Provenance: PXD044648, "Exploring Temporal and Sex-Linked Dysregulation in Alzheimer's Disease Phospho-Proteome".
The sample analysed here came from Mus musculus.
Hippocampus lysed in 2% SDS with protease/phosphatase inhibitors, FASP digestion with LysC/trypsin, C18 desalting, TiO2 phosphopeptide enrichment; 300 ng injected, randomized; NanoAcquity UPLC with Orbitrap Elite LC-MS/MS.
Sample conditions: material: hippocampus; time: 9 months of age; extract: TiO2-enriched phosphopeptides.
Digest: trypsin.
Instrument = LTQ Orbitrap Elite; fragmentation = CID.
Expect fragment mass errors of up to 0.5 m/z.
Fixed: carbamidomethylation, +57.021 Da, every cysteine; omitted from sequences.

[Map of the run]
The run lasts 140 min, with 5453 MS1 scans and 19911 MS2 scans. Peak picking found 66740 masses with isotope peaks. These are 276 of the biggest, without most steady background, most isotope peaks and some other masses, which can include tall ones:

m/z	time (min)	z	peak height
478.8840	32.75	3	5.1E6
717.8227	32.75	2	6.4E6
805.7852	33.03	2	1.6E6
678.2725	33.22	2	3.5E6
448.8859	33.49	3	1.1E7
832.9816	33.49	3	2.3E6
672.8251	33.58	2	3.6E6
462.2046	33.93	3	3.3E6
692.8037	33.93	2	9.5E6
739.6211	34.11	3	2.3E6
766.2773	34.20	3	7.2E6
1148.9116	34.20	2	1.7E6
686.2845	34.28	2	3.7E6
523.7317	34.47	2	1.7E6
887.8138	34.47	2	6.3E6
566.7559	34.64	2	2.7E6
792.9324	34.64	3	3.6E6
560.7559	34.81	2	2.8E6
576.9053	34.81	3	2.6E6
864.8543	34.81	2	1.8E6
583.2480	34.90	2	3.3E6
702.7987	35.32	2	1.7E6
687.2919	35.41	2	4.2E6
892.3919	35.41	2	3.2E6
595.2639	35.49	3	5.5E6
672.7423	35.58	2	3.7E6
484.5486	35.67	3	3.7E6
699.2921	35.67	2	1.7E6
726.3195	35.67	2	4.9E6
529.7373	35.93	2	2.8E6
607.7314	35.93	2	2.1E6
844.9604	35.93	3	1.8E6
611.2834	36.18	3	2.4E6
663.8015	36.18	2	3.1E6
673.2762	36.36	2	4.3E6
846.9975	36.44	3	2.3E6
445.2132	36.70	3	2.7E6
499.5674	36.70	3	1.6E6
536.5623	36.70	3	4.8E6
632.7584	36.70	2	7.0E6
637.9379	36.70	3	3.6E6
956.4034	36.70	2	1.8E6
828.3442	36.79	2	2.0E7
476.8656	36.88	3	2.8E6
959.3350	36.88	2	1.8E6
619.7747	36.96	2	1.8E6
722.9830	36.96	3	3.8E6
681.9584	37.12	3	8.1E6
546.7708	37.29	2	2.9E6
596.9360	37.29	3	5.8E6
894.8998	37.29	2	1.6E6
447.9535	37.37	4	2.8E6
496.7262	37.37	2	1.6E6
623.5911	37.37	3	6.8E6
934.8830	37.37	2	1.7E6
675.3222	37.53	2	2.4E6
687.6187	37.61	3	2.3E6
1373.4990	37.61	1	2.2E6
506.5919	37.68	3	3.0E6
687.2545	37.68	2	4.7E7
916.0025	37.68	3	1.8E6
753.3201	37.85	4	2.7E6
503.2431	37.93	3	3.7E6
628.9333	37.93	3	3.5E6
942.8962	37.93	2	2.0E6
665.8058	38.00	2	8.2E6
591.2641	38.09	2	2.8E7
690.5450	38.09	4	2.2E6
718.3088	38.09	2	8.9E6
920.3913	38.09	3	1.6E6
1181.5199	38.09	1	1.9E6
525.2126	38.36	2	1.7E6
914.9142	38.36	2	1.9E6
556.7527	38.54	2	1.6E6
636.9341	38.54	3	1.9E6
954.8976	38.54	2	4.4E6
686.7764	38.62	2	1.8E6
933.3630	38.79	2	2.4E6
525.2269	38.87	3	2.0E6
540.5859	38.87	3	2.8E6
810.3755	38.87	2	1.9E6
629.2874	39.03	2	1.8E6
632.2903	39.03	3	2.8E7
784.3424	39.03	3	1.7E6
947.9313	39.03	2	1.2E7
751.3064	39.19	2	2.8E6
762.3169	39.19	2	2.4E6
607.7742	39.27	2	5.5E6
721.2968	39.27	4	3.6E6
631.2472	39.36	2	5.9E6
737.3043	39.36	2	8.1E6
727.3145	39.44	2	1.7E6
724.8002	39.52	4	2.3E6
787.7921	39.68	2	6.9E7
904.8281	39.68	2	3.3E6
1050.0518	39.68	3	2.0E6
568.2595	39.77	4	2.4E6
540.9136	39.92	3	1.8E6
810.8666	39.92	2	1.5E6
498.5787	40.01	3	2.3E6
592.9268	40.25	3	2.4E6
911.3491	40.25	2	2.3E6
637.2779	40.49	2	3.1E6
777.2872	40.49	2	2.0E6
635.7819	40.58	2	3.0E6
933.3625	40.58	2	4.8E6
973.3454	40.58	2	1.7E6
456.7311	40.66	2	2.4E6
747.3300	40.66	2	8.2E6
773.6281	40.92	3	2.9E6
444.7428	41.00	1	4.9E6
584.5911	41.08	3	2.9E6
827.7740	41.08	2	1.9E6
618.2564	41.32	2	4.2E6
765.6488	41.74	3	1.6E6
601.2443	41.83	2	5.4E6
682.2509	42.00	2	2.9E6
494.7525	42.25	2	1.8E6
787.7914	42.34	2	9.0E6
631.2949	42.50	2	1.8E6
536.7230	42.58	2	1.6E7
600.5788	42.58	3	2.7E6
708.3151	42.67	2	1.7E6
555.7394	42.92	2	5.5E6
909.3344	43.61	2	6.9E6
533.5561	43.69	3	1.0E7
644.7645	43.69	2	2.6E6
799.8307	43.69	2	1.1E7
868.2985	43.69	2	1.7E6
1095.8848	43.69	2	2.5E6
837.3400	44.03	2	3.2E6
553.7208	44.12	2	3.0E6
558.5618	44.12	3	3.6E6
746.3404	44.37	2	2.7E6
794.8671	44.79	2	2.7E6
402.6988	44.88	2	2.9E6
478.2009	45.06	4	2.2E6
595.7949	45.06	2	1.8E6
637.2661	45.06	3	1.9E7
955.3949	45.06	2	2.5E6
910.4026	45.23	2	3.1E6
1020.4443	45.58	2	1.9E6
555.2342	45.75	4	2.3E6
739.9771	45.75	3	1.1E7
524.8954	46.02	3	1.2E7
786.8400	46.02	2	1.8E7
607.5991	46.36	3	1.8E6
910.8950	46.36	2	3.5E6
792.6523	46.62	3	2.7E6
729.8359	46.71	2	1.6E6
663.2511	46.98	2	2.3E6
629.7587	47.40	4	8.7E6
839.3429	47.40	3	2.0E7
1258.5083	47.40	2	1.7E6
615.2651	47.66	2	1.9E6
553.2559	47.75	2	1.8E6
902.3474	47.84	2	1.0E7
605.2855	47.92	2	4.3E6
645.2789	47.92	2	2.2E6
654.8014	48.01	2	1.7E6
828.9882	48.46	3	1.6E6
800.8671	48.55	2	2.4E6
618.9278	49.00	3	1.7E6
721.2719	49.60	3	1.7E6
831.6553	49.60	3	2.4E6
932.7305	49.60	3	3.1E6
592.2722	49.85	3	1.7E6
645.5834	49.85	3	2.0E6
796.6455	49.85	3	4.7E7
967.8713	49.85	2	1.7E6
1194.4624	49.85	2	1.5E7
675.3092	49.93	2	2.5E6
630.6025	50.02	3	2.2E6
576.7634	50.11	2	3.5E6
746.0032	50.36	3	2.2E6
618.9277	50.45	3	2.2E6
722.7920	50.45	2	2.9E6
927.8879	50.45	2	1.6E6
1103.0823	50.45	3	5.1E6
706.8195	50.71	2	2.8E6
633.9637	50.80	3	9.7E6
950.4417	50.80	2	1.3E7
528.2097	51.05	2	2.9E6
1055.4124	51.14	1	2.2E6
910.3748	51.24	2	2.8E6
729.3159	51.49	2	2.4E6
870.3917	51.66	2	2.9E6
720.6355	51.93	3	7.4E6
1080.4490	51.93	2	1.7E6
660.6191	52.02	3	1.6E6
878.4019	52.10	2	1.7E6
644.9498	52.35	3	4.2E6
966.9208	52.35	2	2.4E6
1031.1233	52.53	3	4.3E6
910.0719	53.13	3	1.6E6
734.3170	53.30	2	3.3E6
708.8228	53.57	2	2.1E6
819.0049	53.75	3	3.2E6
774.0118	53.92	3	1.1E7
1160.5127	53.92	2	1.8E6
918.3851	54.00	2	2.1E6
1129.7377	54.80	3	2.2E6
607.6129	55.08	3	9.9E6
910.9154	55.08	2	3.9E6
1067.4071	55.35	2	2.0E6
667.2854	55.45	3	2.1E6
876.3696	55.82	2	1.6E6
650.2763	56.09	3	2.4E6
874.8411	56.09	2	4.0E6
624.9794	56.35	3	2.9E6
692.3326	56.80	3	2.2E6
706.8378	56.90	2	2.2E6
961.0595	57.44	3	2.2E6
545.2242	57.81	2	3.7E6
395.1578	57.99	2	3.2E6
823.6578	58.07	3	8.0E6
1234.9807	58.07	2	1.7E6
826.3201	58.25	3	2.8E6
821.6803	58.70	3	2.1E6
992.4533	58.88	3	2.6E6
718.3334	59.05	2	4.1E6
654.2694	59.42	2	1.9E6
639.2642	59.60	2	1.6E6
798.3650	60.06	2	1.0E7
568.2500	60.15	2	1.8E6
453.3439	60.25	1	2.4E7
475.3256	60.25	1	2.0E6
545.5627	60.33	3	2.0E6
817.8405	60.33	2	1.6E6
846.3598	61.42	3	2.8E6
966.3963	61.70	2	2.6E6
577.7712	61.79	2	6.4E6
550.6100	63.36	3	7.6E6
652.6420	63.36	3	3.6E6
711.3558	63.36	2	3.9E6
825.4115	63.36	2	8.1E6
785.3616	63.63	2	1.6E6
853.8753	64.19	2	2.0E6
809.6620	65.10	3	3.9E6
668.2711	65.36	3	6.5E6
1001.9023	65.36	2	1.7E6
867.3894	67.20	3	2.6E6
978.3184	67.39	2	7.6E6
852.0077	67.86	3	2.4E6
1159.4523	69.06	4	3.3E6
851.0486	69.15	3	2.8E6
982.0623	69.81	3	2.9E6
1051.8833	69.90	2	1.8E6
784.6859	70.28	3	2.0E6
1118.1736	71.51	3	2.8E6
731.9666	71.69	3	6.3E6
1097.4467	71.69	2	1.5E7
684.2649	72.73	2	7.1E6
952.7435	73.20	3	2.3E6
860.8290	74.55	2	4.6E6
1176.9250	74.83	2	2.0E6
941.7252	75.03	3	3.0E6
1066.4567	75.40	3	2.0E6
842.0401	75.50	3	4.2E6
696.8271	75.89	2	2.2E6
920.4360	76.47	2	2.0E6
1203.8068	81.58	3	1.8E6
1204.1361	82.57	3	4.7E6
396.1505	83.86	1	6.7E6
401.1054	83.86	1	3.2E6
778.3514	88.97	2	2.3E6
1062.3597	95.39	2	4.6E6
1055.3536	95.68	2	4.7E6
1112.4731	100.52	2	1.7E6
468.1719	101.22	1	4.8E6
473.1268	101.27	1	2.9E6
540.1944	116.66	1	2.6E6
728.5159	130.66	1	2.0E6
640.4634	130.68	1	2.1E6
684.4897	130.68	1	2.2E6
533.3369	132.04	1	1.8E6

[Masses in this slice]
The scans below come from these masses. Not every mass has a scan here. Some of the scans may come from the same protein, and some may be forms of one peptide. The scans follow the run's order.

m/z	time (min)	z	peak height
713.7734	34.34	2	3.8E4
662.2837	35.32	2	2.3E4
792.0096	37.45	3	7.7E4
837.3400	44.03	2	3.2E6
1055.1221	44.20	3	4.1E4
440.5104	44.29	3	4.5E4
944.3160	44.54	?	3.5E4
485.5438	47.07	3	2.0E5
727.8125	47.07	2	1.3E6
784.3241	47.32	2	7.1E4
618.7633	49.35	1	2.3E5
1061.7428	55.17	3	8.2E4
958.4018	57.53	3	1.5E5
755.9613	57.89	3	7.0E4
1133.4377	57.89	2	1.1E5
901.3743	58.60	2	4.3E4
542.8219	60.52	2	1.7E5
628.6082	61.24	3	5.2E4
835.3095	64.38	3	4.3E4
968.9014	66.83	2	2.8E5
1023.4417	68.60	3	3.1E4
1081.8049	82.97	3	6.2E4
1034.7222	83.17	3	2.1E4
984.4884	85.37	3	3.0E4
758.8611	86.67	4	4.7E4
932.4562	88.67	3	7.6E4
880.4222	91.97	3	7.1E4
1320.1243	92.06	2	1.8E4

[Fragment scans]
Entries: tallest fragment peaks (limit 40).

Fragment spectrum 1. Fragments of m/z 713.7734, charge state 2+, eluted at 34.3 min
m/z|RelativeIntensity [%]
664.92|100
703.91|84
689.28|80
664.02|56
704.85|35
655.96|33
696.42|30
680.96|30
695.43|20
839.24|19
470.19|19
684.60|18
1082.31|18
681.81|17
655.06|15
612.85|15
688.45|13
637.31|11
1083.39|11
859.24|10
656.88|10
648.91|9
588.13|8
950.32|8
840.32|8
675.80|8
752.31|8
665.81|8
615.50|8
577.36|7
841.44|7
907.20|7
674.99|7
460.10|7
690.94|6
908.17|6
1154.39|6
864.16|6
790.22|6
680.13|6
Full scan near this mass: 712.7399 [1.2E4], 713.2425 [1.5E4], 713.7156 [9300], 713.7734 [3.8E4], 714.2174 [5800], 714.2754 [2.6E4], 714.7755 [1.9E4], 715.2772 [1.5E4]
Fragment annotation: 470.19 y4 | 637.31 y5 | 752.31 y6 | 839.24 y7 | 1082.31 y9 | 577.36 y10^2 | 612.85 y11^2 | 655.96 y12^2 | 460.10 b5 | 588.13 b6 | 790.22 b8 | 950.32 y8-NH3 | 859.24 b9-H3PO4 | 664.92 prec-H3PO4^2 | 840.32 y7 iso1 | 1083.39 y9 iso1
Top hit: DSAADQSDS(+79.97)PPEK
Confidence in the match: firm

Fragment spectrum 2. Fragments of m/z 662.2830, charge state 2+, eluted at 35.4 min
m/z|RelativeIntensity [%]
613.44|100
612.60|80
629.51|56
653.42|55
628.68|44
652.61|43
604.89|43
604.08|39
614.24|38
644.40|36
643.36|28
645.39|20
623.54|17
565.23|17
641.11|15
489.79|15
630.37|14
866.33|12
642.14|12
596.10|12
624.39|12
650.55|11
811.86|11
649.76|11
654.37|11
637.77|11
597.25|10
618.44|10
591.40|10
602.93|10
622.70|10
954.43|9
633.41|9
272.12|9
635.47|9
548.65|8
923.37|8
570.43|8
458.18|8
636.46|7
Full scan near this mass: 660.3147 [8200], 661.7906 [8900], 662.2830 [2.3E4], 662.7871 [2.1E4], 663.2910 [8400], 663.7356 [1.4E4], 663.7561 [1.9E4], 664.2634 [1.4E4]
Fragment annotation: 641.11 y5 | 866.33 y8 | 923.37 y9 | 458.18 b5 | 272.12 b3 or y2 | 954.43 y10-H3PO4 or b11-H3PO4 | 613.44 prec-H3PO4^2 | 653.42 prec-H2O^2
Top hit: SPSEGPGATTS(+79.97)PR
Confidence in the match: tentative
Runners-up: SPSEGPGAT(+79.97)TSPR, speculative; SPSEGPGATT(+79.97)SPR, speculative
Too few site-determining ions to place the modification firmly.

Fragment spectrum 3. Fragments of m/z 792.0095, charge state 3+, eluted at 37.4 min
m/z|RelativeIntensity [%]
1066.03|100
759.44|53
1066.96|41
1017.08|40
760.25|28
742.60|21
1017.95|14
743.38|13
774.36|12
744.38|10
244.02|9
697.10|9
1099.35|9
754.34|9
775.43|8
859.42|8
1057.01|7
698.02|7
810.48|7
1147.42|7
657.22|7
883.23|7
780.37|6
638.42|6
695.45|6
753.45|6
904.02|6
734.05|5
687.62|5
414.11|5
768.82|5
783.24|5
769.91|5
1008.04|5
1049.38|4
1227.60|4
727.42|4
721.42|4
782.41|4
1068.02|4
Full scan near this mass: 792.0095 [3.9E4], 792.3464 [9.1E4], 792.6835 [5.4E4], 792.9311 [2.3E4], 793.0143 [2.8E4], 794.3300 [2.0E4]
Fragment annotation: 244.02 y2 | 657.22 y7 | 883.23 y9 | 1147.42 y11 | 638.42 y12^2 | 1099.35 b11 | 1227.60 b12 | 859.42 b16^2 | 1066.03 b21^2 | 1049.38 y11-H3PO4 | 697.10 b14-H3PO4^2 | 810.48 b16-H3PO4^2 | 1017.08 b21-H3PO4^2 | 1057.01 b21-H2O^2 | 759.44 prec-H3PO4^3
Top hit: GASREPGEEADKPS(+79.97)PEPGSGDPK
Confidence in the match: good

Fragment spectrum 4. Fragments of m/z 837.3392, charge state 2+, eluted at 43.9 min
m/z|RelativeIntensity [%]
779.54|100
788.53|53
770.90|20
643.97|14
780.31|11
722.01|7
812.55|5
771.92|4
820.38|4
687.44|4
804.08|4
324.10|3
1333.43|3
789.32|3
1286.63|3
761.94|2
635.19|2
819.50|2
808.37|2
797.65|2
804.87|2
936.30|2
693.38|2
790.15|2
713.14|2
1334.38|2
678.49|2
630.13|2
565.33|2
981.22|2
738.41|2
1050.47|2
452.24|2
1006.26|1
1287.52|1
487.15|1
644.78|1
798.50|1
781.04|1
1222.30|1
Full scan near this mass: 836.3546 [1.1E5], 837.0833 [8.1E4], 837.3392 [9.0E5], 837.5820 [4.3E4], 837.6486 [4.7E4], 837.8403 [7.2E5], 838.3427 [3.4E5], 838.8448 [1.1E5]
Fragment annotation: 487.15 y4 | 324.10 b2 | 693.38 b5 | 936.30 b7 | 1050.47 b8 | 1286.63 b10 | 643.97 b10^2 | 687.44 b11^2 | 770.90 b12^2 | 1333.43 y11-NH3 | 722.01 b12-H3PO4^2 | 788.53 prec-H3PO4^2 | 1287.52 b10 iso1 | 1334.38 y11-NH3 iso1
Top hit: WHQLQNENHVSS(+79.97)D
Confidence in the match: fair
Runners-up: WHQLQNENHVS(+79.97)SD, speculative
Too few site-determining ions to place the modification firmly.

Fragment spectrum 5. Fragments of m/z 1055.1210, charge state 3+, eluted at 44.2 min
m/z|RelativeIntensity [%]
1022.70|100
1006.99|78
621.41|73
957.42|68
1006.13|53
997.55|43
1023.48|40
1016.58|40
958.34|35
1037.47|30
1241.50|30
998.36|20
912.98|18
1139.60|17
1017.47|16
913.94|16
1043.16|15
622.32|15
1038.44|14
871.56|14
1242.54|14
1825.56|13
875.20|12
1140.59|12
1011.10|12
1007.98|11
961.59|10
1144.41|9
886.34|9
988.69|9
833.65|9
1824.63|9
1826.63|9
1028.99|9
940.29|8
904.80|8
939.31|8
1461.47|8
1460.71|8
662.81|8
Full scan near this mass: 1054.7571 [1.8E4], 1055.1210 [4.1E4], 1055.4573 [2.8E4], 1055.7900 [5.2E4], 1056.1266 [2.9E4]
Fragment annotation: 875.20 y8 | 1144.41 y11 | 833.65 y15^2 | 886.34 b8 | 871.56 b15^2 | 662.81 y13-H3PO4^2 | 621.41 b11^2 or y12^2 | 912.98 b16-H3PO4^2 or y17-H3PO4^2 | 1139.60 y20^2 or b21-H3PO4^2 | 1241.50 y12 or b11 | 1824.63 b16-H3PO4 or y17-H3PO4 | 1022.70 prec-H3PO4^3
Top hit: LAEGEEEKPEEQENET(+79.97)PPATSSEAEQPK
Confidence in the match: good

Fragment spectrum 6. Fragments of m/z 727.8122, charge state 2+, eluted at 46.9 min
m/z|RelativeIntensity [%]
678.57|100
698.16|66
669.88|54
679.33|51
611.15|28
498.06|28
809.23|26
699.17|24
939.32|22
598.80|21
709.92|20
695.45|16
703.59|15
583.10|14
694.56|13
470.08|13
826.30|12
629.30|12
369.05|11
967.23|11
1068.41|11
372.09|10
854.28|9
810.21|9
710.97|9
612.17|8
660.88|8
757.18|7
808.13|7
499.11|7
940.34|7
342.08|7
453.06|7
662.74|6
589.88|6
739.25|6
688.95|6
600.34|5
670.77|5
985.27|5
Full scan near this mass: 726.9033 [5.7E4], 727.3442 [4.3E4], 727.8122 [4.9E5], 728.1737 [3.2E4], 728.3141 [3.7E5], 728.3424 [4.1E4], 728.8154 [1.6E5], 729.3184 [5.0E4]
Fragment annotation: 342.08 y2 | 470.08 y3 | 583.10 y4 | 698.16 y5 | 826.30 y6 | 939.32 y7 | 1068.41 y8 | 598.80 y9^2 | 629.30 b5 | 757.18 b6 | 985.27 b8 | 372.09 y3-H3PO4 | 453.06 y3-NH3 | 600.34 y5-H3PO4 | 808.13 y6-H2O | 809.23 y6-NH3 | 369.05 b3-H2O | 498.06 b4-H2O | 611.15 b5-H2O | 739.25 b6-H2O | 854.28 b7-H2O | 678.57 prec-H3PO4^2 | 699.17 y5 iso1 | 810.21 y6-NH3 iso1 | 940.34 y7 iso1
Top hit: EEQELQDIQS(+79.97)R
Confidence in the match: firm

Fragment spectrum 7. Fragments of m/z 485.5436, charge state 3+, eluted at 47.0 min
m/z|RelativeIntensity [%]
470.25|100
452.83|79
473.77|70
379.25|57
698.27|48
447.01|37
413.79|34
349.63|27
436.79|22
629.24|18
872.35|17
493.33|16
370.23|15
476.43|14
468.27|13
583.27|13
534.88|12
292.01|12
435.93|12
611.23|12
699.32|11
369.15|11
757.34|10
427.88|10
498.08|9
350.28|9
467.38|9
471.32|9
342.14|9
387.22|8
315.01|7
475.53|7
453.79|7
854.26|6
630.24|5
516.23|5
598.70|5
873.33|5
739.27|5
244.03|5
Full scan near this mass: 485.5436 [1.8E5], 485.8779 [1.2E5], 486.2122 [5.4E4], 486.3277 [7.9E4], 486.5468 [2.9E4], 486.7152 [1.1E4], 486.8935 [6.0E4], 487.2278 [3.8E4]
Same neutral mass as scan 6, in a different charge state and at about the same time. Recurring here: that scan's b5, b6, y2, y4, y5 and y9^2.
Fragment annotation: 342.14 y2 | 583.27 y4 | 698.27 y5 | 349.63 y5^2 | 413.79 y6^2 | 534.88 y8^2 | 598.70 y9^2 | 387.22 b3 | 516.23 b4 | 629.24 b5 | 315.01 b5^2 | 757.34 b6 | 379.25 b6^2 | 872.35 b7 | 436.79 b7^2 | 493.33 b8^2 | 244.03 y2-H3PO4 | 369.15 b3-H2O | 498.08 b4-H2O | 611.23 b5-H2O | 739.27 b6-H2O | 854.26 b7-H2O | 427.88 b7-H2O^2 | 370.23 b6-H2O^2 or b3-NH3 | 470.25 y3 or y7^2 | 452.83 prec-H3PO4^3 | 630.24 b5 iso1 | 699.32 y5 iso1 | 873.33 b7 iso1
Top hit: EEQELQDIQS(+79.97)R
Confidence in the match: firm

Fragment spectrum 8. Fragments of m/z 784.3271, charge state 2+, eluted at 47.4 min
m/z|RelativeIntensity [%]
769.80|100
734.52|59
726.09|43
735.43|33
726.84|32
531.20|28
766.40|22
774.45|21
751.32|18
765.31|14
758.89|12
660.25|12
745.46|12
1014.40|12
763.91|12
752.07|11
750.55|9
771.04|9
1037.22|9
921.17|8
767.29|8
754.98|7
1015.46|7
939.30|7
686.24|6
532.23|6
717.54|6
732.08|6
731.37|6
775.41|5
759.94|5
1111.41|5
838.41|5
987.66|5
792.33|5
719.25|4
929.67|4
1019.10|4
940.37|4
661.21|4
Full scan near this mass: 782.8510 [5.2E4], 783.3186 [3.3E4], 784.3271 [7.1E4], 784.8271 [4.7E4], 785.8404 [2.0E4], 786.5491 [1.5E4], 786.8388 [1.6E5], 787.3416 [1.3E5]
Fragment annotation: 531.20 y4 | 660.25 y5 | 1014.40 y8 | 1037.22 b10 | 939.30 b10-H3PO4 | 532.23 y4 iso1 | 661.21 y5 iso1 | 940.37 b10-H3PO4 iso1 | 1015.46 y8 iso1
Top hit: GGGQSS(+79.97)PQEEPTWK
Confidence in the match: tentative
Runners-up: GGGQS(+79.97)SPQEEPTWK, speculative
Too few site-determining ions to place the modification firmly.

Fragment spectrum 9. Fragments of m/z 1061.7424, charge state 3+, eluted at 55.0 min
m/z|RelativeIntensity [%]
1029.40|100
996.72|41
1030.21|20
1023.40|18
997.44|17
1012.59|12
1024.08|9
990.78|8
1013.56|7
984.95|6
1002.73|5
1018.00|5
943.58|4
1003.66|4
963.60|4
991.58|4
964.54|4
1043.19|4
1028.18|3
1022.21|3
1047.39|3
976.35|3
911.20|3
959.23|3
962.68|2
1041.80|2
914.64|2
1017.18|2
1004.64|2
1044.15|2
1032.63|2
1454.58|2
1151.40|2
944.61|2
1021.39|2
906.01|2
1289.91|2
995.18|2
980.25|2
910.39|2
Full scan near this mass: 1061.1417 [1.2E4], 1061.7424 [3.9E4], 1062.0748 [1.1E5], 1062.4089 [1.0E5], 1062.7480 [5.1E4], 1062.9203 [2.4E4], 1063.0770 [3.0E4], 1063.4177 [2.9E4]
Fragment annotation: 1023.40 y17^2 | 963.60 b16^2 | 1028.18 b17^2 | 914.64 b16-H3PO4^2 | 1029.40 prec-H3PO4^3
Top hit: WAHDKFS(+79.97)GEEGEIEDDES(+79.97)GTENREEK
Confidence in the match: tentative
Runners-up: WAHDKFS(+79.97)GEEGEIEDDESGT(+79.97)ENREEK, speculative
Too few site-determining ions to place the modification firmly.

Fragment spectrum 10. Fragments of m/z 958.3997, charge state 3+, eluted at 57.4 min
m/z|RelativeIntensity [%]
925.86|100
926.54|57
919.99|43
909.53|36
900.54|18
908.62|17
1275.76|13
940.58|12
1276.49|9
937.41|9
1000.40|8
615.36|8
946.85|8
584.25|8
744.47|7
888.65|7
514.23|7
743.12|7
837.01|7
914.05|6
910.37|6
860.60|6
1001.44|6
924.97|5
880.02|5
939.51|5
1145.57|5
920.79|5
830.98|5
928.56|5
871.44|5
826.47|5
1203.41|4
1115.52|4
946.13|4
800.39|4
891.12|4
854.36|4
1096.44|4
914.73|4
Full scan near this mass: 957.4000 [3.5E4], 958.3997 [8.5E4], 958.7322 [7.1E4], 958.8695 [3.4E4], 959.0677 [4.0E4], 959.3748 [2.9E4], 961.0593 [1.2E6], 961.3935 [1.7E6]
Fragment annotation: 584.25 y4 | 800.39 y6 | 871.44 y7 | 1000.40 y8 | 1115.52 y9 | 744.47 y12^2 | 939.51 y16^2 | 1275.76 y23^2 | 909.53 b8 | 937.41 b17^2 | 1145.57 b21^2 | 1276.49 b23^2 | 854.36 y7-NH3 | 830.98 b16-H3PO4^2 | 1096.44 b21-H3PO4^2 | 900.54 b24^3 or y24-H2O^3 | 925.86 prec-H3PO4^3 | 910.37 b8 iso1 | 1001.44 y8 iso1
Top hit: RS(+79.97)PQGSSESTSSDKEDDEATDYVFR
Confidence in the match: fair
Runners-up: RSPQGS(+79.97)SESTSSDKEDDEATDYVFR, speculative; RSPQGSS(+79.97)ESTSSDKEDDEATDYVFR, speculative; RSPQGSSES(+79.97)TSSDKEDDEATDYVFR, speculative
Too few site-determining ions to place the modification firmly.

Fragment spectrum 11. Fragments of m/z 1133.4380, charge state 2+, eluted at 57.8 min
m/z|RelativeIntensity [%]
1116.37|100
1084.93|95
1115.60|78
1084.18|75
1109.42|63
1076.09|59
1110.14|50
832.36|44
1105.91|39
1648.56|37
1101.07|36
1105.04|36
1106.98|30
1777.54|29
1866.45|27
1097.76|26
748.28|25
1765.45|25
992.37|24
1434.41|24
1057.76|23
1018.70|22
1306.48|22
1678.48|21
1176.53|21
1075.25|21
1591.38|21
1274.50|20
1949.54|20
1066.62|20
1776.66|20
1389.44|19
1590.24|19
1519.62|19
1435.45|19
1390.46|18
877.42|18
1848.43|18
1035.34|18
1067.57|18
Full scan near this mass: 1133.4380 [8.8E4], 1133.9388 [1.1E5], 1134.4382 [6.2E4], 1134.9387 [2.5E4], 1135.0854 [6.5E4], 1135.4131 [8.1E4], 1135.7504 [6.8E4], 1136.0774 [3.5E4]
Fragment annotation: 748.28 y7 | 877.42 y8 | 992.37 y9 | 1306.48 y11 | 1434.41 y12 | 832.36 b9 | 1274.50 b12 | 1389.44 b13 | 1776.66 b16 | 1109.42 b11-H2O | 1176.53 b12-H3PO4 | 1084.93 prec-H3PO4^2 | 1390.46 b13 iso1 | 1435.45 y12 iso1
Top hit: VSDVTSSGVQS(+79.97)FDEEEGDANN
Confidence in the match: good

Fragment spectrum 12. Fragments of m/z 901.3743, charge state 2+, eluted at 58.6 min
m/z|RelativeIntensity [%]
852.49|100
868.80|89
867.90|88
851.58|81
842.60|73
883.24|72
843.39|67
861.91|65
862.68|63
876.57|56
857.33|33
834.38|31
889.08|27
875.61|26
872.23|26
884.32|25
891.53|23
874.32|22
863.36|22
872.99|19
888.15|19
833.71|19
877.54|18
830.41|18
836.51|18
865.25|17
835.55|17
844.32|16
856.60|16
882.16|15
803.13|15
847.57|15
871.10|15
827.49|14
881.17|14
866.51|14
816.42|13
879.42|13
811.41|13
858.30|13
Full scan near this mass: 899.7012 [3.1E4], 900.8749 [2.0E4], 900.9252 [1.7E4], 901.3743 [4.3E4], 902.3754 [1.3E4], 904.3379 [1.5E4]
Fragment annotation: 811.41 b8 | 851.58 prec-H3PO4^2
Top hit: APTLAELDS(+79.97)SDSEEEK picked at isotope +1
Confidence in the match: speculative
Runners-up: APTLAELDSS(+79.97)DSEEEK picked at isotope +1, speculative; APT(+79.97)LAELDSSDSEEEK picked at isotope +1, speculative; APTLAELDSSDS(+79.97)EEEK picked at isotope +1, speculative
Too few site-determining ions to place the modification firmly.

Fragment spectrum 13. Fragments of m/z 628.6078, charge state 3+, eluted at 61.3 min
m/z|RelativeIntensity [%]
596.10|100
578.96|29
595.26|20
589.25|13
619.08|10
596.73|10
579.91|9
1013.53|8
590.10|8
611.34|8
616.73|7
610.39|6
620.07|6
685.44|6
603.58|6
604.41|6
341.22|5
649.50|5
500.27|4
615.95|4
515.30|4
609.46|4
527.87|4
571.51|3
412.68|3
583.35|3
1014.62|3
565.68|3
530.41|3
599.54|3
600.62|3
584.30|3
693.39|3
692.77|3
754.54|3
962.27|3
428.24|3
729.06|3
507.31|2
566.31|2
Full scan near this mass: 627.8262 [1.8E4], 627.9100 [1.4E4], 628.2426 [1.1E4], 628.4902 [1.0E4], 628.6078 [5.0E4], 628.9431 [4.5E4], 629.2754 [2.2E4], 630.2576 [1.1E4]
Fragment annotation: 341.22 y3 | 428.24 y4 | 515.30 y5 | 609.46 y11^2 | 692.77 y12^2 | 500.27 b5 | 578.96 b10^2 | 685.44 b12^2 | 610.39 y6-H2O | 611.34 y6-NH3 | 962.27 b9-H3PO4 | 596.10 prec-H3PO4^3
Top hit: SPSDLS(+79.97)PES(+79.97)PVLSSPPK
Confidence in the match: fair
Runners-up: S(+79.97)PSDLSPES(+79.97)PVLSSPPK, speculative
Too few site-determining ions to place the modification firmly.

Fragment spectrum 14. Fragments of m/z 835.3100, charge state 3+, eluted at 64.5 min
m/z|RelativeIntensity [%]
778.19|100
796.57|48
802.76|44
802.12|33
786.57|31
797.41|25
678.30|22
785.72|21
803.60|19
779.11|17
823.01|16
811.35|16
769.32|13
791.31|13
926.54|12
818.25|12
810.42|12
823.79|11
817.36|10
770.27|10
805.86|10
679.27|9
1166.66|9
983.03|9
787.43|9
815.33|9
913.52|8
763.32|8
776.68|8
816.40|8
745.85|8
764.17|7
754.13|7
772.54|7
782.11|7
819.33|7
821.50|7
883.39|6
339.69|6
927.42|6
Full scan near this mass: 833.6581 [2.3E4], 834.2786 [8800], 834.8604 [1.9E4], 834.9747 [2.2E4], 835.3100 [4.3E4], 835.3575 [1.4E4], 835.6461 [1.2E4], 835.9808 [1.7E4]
Fragment annotation: 678.30 y5 | 339.69 y5^2 | 791.31 y6 | 926.54 y16^2 | 983.03 y17^2 | 913.52 b17^2 | 883.39 a9 | 796.57 y13^2 or b8 | 802.76 prec-H3PO4^3 | 679.27 y5 iso1
Top hit: SNSSYLGSDEM(+15.99)GS(+79.97)GDELPCDMR picked at isotope +1
Confidence in the match: speculative
Runners-up: SNSSYLGS(+79.97)DEM(+15.99)GSGDELPCDMR picked at isotope +1, speculative; S(+79.97)NSSYLGSDEM(+15.99)GSGDELPCDMR picked at isotope +1, speculative; SNSS(+79.97)YLGSDEM(+15.99)GSGDELPCDMR picked at isotope +1, speculative
Too few site-determining ions to place the modification firmly.

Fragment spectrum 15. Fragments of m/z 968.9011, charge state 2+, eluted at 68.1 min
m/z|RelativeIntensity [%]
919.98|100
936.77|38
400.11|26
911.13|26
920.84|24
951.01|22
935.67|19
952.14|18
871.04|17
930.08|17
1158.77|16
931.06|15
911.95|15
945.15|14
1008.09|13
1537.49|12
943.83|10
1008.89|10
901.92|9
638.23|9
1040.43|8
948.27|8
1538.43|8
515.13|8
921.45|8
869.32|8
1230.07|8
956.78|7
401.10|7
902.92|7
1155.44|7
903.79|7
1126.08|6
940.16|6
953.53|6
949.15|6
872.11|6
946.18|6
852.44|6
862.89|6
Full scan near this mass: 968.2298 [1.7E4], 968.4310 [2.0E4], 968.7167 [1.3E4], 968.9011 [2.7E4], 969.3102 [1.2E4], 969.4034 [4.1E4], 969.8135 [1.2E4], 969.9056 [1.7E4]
Fragment annotation: 400.11 y3 | 515.13 y4 | 852.44 y7 | 953.53 y8 | 1040.43 y9 | 1155.44 y10 | 1537.49 b14 | 869.32 a8 | 919.98 prec-H3PO4^2 | 401.10 y3 iso1 | 1538.43 b14 iso1
Top hit: S(+79.97)SLAETLDSTGS(+79.97)LDPQR
Confidence in the match: tentative
Runners-up: SS(+79.97)LAETLDSTGS(+79.97)LDPQR, speculative; SSLAET(+79.97)LDSTGS(+79.97)LDPQR, speculative
Too few site-determining ions to place the modification firmly.

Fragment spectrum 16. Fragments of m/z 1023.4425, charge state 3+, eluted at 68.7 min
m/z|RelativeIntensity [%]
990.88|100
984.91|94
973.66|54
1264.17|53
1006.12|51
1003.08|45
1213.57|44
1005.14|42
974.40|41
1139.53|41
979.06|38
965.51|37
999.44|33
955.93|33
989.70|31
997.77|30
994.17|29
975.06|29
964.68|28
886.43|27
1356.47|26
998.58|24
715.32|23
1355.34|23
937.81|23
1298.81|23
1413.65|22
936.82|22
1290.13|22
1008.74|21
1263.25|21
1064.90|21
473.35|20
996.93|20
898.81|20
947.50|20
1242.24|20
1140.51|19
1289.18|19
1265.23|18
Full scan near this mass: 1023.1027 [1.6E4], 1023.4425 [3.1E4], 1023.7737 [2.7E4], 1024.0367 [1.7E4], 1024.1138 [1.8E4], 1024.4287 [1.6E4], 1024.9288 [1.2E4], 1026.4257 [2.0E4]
Fragment annotation: 473.35 y4 | 715.32 y6 | 1139.53 y10 | 1213.57 y22-H3PO4^2 | 898.81 b15-H2O^2 | 955.93 b16-H2O^2 | 1289.18 b22-H2O^2 | 964.68 b17-H3PO4^2 or b16^2 | 1355.34 b24-H3PO4^2 or b23^2 | 990.88 prec-H3PO4^3 | 1140.51 y10 iso1
Top hit: EREES(+79.97)EDELEETNGSNPVDIEIDPNK picked at isotope +1
Confidence in the match: speculative
Runners-up: EREESEDELEETNGS(+79.97)NPVDIEIDPNK picked at isotope +1, speculative; EREESEDELEET(+79.97)NGSNPVDIEIDPNK picked at isotope +1, speculative; EREESEDELEET(+79.97)N(+0.98)GSNPVDIEIDPNK, speculative

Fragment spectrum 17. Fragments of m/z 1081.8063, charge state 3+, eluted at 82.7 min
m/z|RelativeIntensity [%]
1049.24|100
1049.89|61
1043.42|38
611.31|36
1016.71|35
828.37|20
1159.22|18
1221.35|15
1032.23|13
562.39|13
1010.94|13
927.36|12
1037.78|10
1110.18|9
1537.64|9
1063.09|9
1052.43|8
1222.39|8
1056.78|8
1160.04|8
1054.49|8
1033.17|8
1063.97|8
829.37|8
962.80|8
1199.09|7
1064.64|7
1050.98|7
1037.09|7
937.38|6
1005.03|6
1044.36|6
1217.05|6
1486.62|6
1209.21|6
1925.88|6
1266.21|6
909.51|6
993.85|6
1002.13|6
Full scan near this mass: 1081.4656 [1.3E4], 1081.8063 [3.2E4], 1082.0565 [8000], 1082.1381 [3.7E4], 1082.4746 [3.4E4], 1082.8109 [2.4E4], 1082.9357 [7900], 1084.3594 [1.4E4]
Fragment annotation: 1221.35 y10 | 611.31 y10^2 | 993.85 y16^2 | 1266.21 y21^2 | 927.36 b9 | 1486.62 b14 | 562.39 y10-H3PO4^2 | 1002.13 y17-H3PO4^2 | 1110.18 y19-H3PO4^2 | 1217.05 y21-H3PO4^2 | 1537.64 y27-H3PO4^2 | 909.51 b9-H2O | 962.80 b18-H3PO4^2 | 828.37 y7 or b8 | 1049.24 prec-H3PO4^3 | 1222.39 y10 iso1
Top hit: ATTPQLTDVSEDLDQQS(+79.97)LPS(+79.97)EPEEALNR
Confidence in the match: fair
Runners-up: ATTPQLTDVS(+79.97)EDLDQQSLPS(+79.97)EPEEALNR, speculative
Too few site-determining ions to place the modification firmly.

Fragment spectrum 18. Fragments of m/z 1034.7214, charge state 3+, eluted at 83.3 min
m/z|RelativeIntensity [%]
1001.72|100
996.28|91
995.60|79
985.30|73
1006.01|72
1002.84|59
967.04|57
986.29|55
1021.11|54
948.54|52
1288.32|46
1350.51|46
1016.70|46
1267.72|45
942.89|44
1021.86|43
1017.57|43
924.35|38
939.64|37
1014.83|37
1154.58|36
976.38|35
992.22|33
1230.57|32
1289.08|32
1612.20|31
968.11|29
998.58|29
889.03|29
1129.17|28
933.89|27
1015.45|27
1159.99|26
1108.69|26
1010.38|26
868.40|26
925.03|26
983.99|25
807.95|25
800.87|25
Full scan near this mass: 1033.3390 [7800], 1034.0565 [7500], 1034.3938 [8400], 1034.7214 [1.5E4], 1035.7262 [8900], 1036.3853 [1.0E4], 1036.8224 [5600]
Fragment annotation: none
Top hit: unknown

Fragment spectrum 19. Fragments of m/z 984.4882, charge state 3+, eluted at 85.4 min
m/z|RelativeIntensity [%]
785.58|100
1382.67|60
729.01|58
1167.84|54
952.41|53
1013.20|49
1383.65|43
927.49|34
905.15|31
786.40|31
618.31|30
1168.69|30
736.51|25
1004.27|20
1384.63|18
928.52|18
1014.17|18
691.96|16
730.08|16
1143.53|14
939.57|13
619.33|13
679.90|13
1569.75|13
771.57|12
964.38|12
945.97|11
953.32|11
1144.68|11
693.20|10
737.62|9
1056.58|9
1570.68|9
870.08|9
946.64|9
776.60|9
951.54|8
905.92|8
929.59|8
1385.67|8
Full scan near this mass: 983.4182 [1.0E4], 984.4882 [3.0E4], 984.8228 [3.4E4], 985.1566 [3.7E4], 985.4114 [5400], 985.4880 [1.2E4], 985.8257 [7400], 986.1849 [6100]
Fragment annotation: 618.31 y6 | 927.49 y9 | 1056.58 y10 | 1143.53 y11 | 1382.67 y14 | 691.96 y14^2 | 729.01 b13^2 | 1569.75 b14 | 785.58 b14^2 | 905.15 b17^2 | 1013.20 b19^2 | 1167.84 b22^2 | 679.90 b13-H3PO4^2 | 736.51 b14-H3PO4^2 | 776.60 b14-H2O^2 | 939.57 b18-H2O^2 | 964.38 y19^2 or b19-H3PO4^2 | 619.33 y6 iso1 | 928.52 y9 iso1 | 1144.68 y11 iso1 | 1383.65 y14 iso1 | 1570.68 b14 iso1
Top hit: RRGSGS(+79.97)VDETLFALPAASEPVIPSSAEK
Confidence in the match: speculative
Runners-up: RRGSGSVDET(+79.97)LFALPAASEPVIPSSAEK, speculative; RRGS(+79.97)GSVDETLFALPAASEPVIPSSAEK, speculative
Too few site-determining ions to place the modification firmly.

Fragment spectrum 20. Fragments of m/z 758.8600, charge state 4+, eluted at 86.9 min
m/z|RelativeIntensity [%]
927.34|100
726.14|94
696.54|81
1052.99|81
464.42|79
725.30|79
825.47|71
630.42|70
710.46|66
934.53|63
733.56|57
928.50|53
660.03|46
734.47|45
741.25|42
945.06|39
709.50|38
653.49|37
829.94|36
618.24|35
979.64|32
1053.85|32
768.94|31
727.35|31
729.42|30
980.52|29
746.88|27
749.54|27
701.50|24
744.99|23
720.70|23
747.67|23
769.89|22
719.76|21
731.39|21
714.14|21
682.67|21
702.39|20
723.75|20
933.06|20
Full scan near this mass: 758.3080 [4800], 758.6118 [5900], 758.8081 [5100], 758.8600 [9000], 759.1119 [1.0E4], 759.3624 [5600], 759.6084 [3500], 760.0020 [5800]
Fragment annotation: 618.24 y6 | 731.39 y7 | 927.34 y9 | 464.42 y9^2 | 660.03 b11^2 | 768.94 b13^2 | 825.47 b14^2 | 945.06 b17^2 | 630.42 b17^3 | 1052.99 b19^2 | 719.76 b13-H3PO4^2 | 928.50 y9 iso1
Top hit: RRGS(+79.97)GS(+79.97)VDETLFALPAASEPVIPSSAEK picked at isotope +1
Confidence in the match: speculative
Runners-up: RRGSGS(+79.97)VDET(+79.97)LFALPAASEPVIPSSAEK picked at isotope +1, speculative; RRGS(+79.97)GSVDET(+79.97)LFALPAASEPVIPSSAEK picked at isotope +1, speculative
Too few site-determining ions to place the modification firmly.

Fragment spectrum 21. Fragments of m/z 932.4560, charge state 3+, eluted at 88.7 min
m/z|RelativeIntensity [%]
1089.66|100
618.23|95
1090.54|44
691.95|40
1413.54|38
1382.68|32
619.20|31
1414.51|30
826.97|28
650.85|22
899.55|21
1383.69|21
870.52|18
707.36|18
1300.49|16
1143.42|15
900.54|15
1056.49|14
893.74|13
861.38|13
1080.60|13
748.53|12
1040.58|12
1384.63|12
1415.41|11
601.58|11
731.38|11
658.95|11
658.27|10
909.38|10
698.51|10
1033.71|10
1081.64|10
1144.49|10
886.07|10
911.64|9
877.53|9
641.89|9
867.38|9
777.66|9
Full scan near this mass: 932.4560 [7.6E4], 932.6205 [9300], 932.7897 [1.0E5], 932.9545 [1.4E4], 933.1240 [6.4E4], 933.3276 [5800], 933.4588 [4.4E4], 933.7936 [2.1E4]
Fragment annotation: 618.23 y6 | 731.38 y7 | 1056.49 y10 | 1143.42 y11 | 1382.68 y14 | 691.95 y14^2 | 748.53 y15^2 | 1300.49 b12 | 650.85 b12^2 | 1413.54 b13 | 707.36 b13^2 | 826.97 b16^2 | 870.52 b17^2 | 1089.66 b21^2 | 909.38 y9-H2O | 658.27 b13-H3PO4^2 | 861.38 b17-H2O^2 | 886.07 b18-H3PO4^2 | 1040.58 b21-H3PO4^2 | 1080.60 b21-H2O^2 | 619.20 y6 iso1 | 1144.49 y11 iso1 | 1383.69 y14 iso1 | 1414.51 b13 iso1
Top hit: RGSGSVDET(+79.97)LFALPAASEPVIPSSAEK
Confidence in the match: speculative
Runners-up: RGSGS(+79.97)VDETLFALPAASEPVIPSSAEK, speculative; RGS(+79.97)GSVDETLFALPAASEPVIPSSAEK, speculative
Too few site-determining ions to place the modification firmly.

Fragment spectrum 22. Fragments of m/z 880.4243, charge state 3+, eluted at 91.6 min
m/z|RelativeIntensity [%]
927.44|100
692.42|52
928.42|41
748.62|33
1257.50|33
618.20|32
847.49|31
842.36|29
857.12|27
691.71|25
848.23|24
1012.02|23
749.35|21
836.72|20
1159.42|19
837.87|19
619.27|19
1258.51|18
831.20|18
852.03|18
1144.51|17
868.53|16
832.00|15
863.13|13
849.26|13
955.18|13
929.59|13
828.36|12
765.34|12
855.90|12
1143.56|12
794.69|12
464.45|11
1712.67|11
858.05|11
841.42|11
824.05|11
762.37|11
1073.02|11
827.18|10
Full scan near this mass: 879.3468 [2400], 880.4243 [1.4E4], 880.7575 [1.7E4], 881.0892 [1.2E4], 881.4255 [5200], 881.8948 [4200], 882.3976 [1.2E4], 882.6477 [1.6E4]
Fragment annotation: 618.20 y6 | 927.44 y9 | 464.45 y9^2 | 1143.56 y11 | 691.71 y14^2 | 748.62 y15^2 | 1144.51 b11 | 1257.50 b12 | 1712.67 b17 | 955.18 b19^2 | 828.36 b9-H3PO4 | 1159.42 b12-H3PO4 | 847.49 prec-H3PO4^3 | 928.42 y9 iso1 | 1258.51 b12 iso1
Top hit: GSGS(+79.97)VDETLFALPAASEPVIPSSAEK
Confidence in the match: tentative
Runners-up: GS(+79.97)GSVDETLFALPAASEPVIPSSAEK, speculative; GSGSVDET(+79.97)LFALPAASEPVIPSSAEK, speculative
Too few site-determining ions to place the modification firmly.

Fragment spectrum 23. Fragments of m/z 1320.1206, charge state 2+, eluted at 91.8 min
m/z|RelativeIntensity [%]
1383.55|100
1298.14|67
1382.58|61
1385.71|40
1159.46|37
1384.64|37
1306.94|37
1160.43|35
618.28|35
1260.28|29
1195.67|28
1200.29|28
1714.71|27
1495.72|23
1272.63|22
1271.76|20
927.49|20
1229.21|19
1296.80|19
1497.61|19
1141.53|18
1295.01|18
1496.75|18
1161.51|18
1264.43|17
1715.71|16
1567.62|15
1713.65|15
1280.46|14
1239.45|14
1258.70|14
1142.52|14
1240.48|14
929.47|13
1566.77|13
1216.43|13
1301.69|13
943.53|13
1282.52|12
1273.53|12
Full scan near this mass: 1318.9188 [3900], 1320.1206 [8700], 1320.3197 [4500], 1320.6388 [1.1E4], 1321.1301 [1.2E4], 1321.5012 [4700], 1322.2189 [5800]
Fragment annotation: 618.28 y6 | 927.49 y9 | 1382.58 y14 | 1495.72 y15 | 1566.77 y16 | 1713.65 y17 | 1159.46 b12-H3PO4 | 1239.45 b12-H2O | 1240.48 b12-H2O iso1 | 1567.62 y16 iso1
Top hit: GSGS(+79.97)VDETLFALPAASEPVIPSSAEK
Confidence in the match: tentative
Runners-up: GS(+79.97)GSVDETLFALPAASEPVIPSSAEK, speculative; GSGSVDET(+79.97)LFALPAASEPVIPSSAEK, speculative
Too few site-determining ions to place the modification firmly.

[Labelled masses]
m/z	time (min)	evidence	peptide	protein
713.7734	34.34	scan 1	DSAADQSDS(+79.97)PPEK	Ogfrl1
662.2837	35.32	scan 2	SPSEGPGATTS(+79.97)PR (site uncertain)	Apc
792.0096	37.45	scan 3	GASREPGEEADKPS(+79.97)PEPGSGDPK	Ogfrl1
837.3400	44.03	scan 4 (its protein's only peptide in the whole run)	WHQLQNENHVSS(+79.97)D (site uncertain)	Rph3a (rests on one peptide)
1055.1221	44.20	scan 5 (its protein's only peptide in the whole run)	LAEGEEEKPEEQENET(+79.97)PPATSSEAEQPK	Hp1bp3 (rests on one peptide)
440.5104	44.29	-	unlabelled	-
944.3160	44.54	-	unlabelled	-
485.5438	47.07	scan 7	EEQELQDIQS(+79.97)R	Gpm6b
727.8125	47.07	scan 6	EEQELQDIQS(+79.97)R	Gpm6b
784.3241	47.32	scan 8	GGGQSS(+79.97)PQEEPTWK (site uncertain)	Cwc22
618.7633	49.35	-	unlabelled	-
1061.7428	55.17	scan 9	WAHDKFS(+79.97)GEEGEIEDDES(+79.97)GTENREEK (site uncertain)	Thrap3
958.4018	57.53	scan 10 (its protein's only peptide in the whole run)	RS(+79.97)PQGSSESTSSDKEDDEATDYVFR (site uncertain)	Sgsm1 (rests on one peptide)
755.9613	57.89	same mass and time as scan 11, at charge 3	VSDVTSSGVQS(+79.97)FDEEEGDANN	Fam131b
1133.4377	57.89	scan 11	VSDVTSSGVQS(+79.97)FDEEEGDANN	Fam131b
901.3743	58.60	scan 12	APTLAELDS(+79.97)SDSEEEK picked at isotope +1 (only a guess)	Spire1, if the peptide is right
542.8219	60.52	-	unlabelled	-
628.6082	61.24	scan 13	SPSDLS(+79.97)PES(+79.97)PVLSSPPK (uncertain)	Stmn3, if the peptide is right
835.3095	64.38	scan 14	SNSSYLGSDEM(+15.99)GS(+79.97)GDELPCDMR picked at isotope +1 (only a guess)	Prex1, if the peptide is right
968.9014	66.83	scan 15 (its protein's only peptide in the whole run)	S(+79.97)SLAETLDSTGS(+79.97)LDPQR (only a guess)	Slc23a2, if the peptide is right (rests on one peptide)
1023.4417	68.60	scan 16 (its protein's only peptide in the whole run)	EREES(+79.97)EDELEETNGSNPVDIEIDPNK picked at isotope +1 (only a guess)	Rcor1, if the peptide is right (rests on one peptide)
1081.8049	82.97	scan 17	ATTPQLTDVSEDLDQQS(+79.97)LPS(+79.97)EPEEALNR (site uncertain)	Retreg2
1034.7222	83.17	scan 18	unlabelled	-
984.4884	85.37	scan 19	RRGSGS(+79.97)VDETLFALPAASEPVIPSSAEK (site uncertain)	Rtn4
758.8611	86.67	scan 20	RRGS(+79.97)GS(+79.97)VDETLFALPAASEPVIPSSAEK picked at isotope +1 (site uncertain)	Rtn4
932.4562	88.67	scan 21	RGSGSVDET(+79.97)LFALPAASEPVIPSSAEK (site uncertain)	Rtn4
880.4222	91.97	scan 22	GSGS(+79.97)VDETLFALPAASEPVIPSSAEK (site uncertain)	Rtn4
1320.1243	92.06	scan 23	GSGS(+79.97)VDETLFALPAASEPVIPSSAEK (site uncertain)	Rtn4

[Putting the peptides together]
- Scans 1 and 3: 2 peptides of Opioid growth factor receptor-like protein 1 (Ogfrl1, Q8VE52). These scans cover residues 369-391 and 398-410 of its 464 residues.
- Scans 19, 20, 21, 22 and 23: 3 peptides of Reticulon-4 (Rtn4, Q99P72). These scans cover residues 162-189 of its 1162 residues.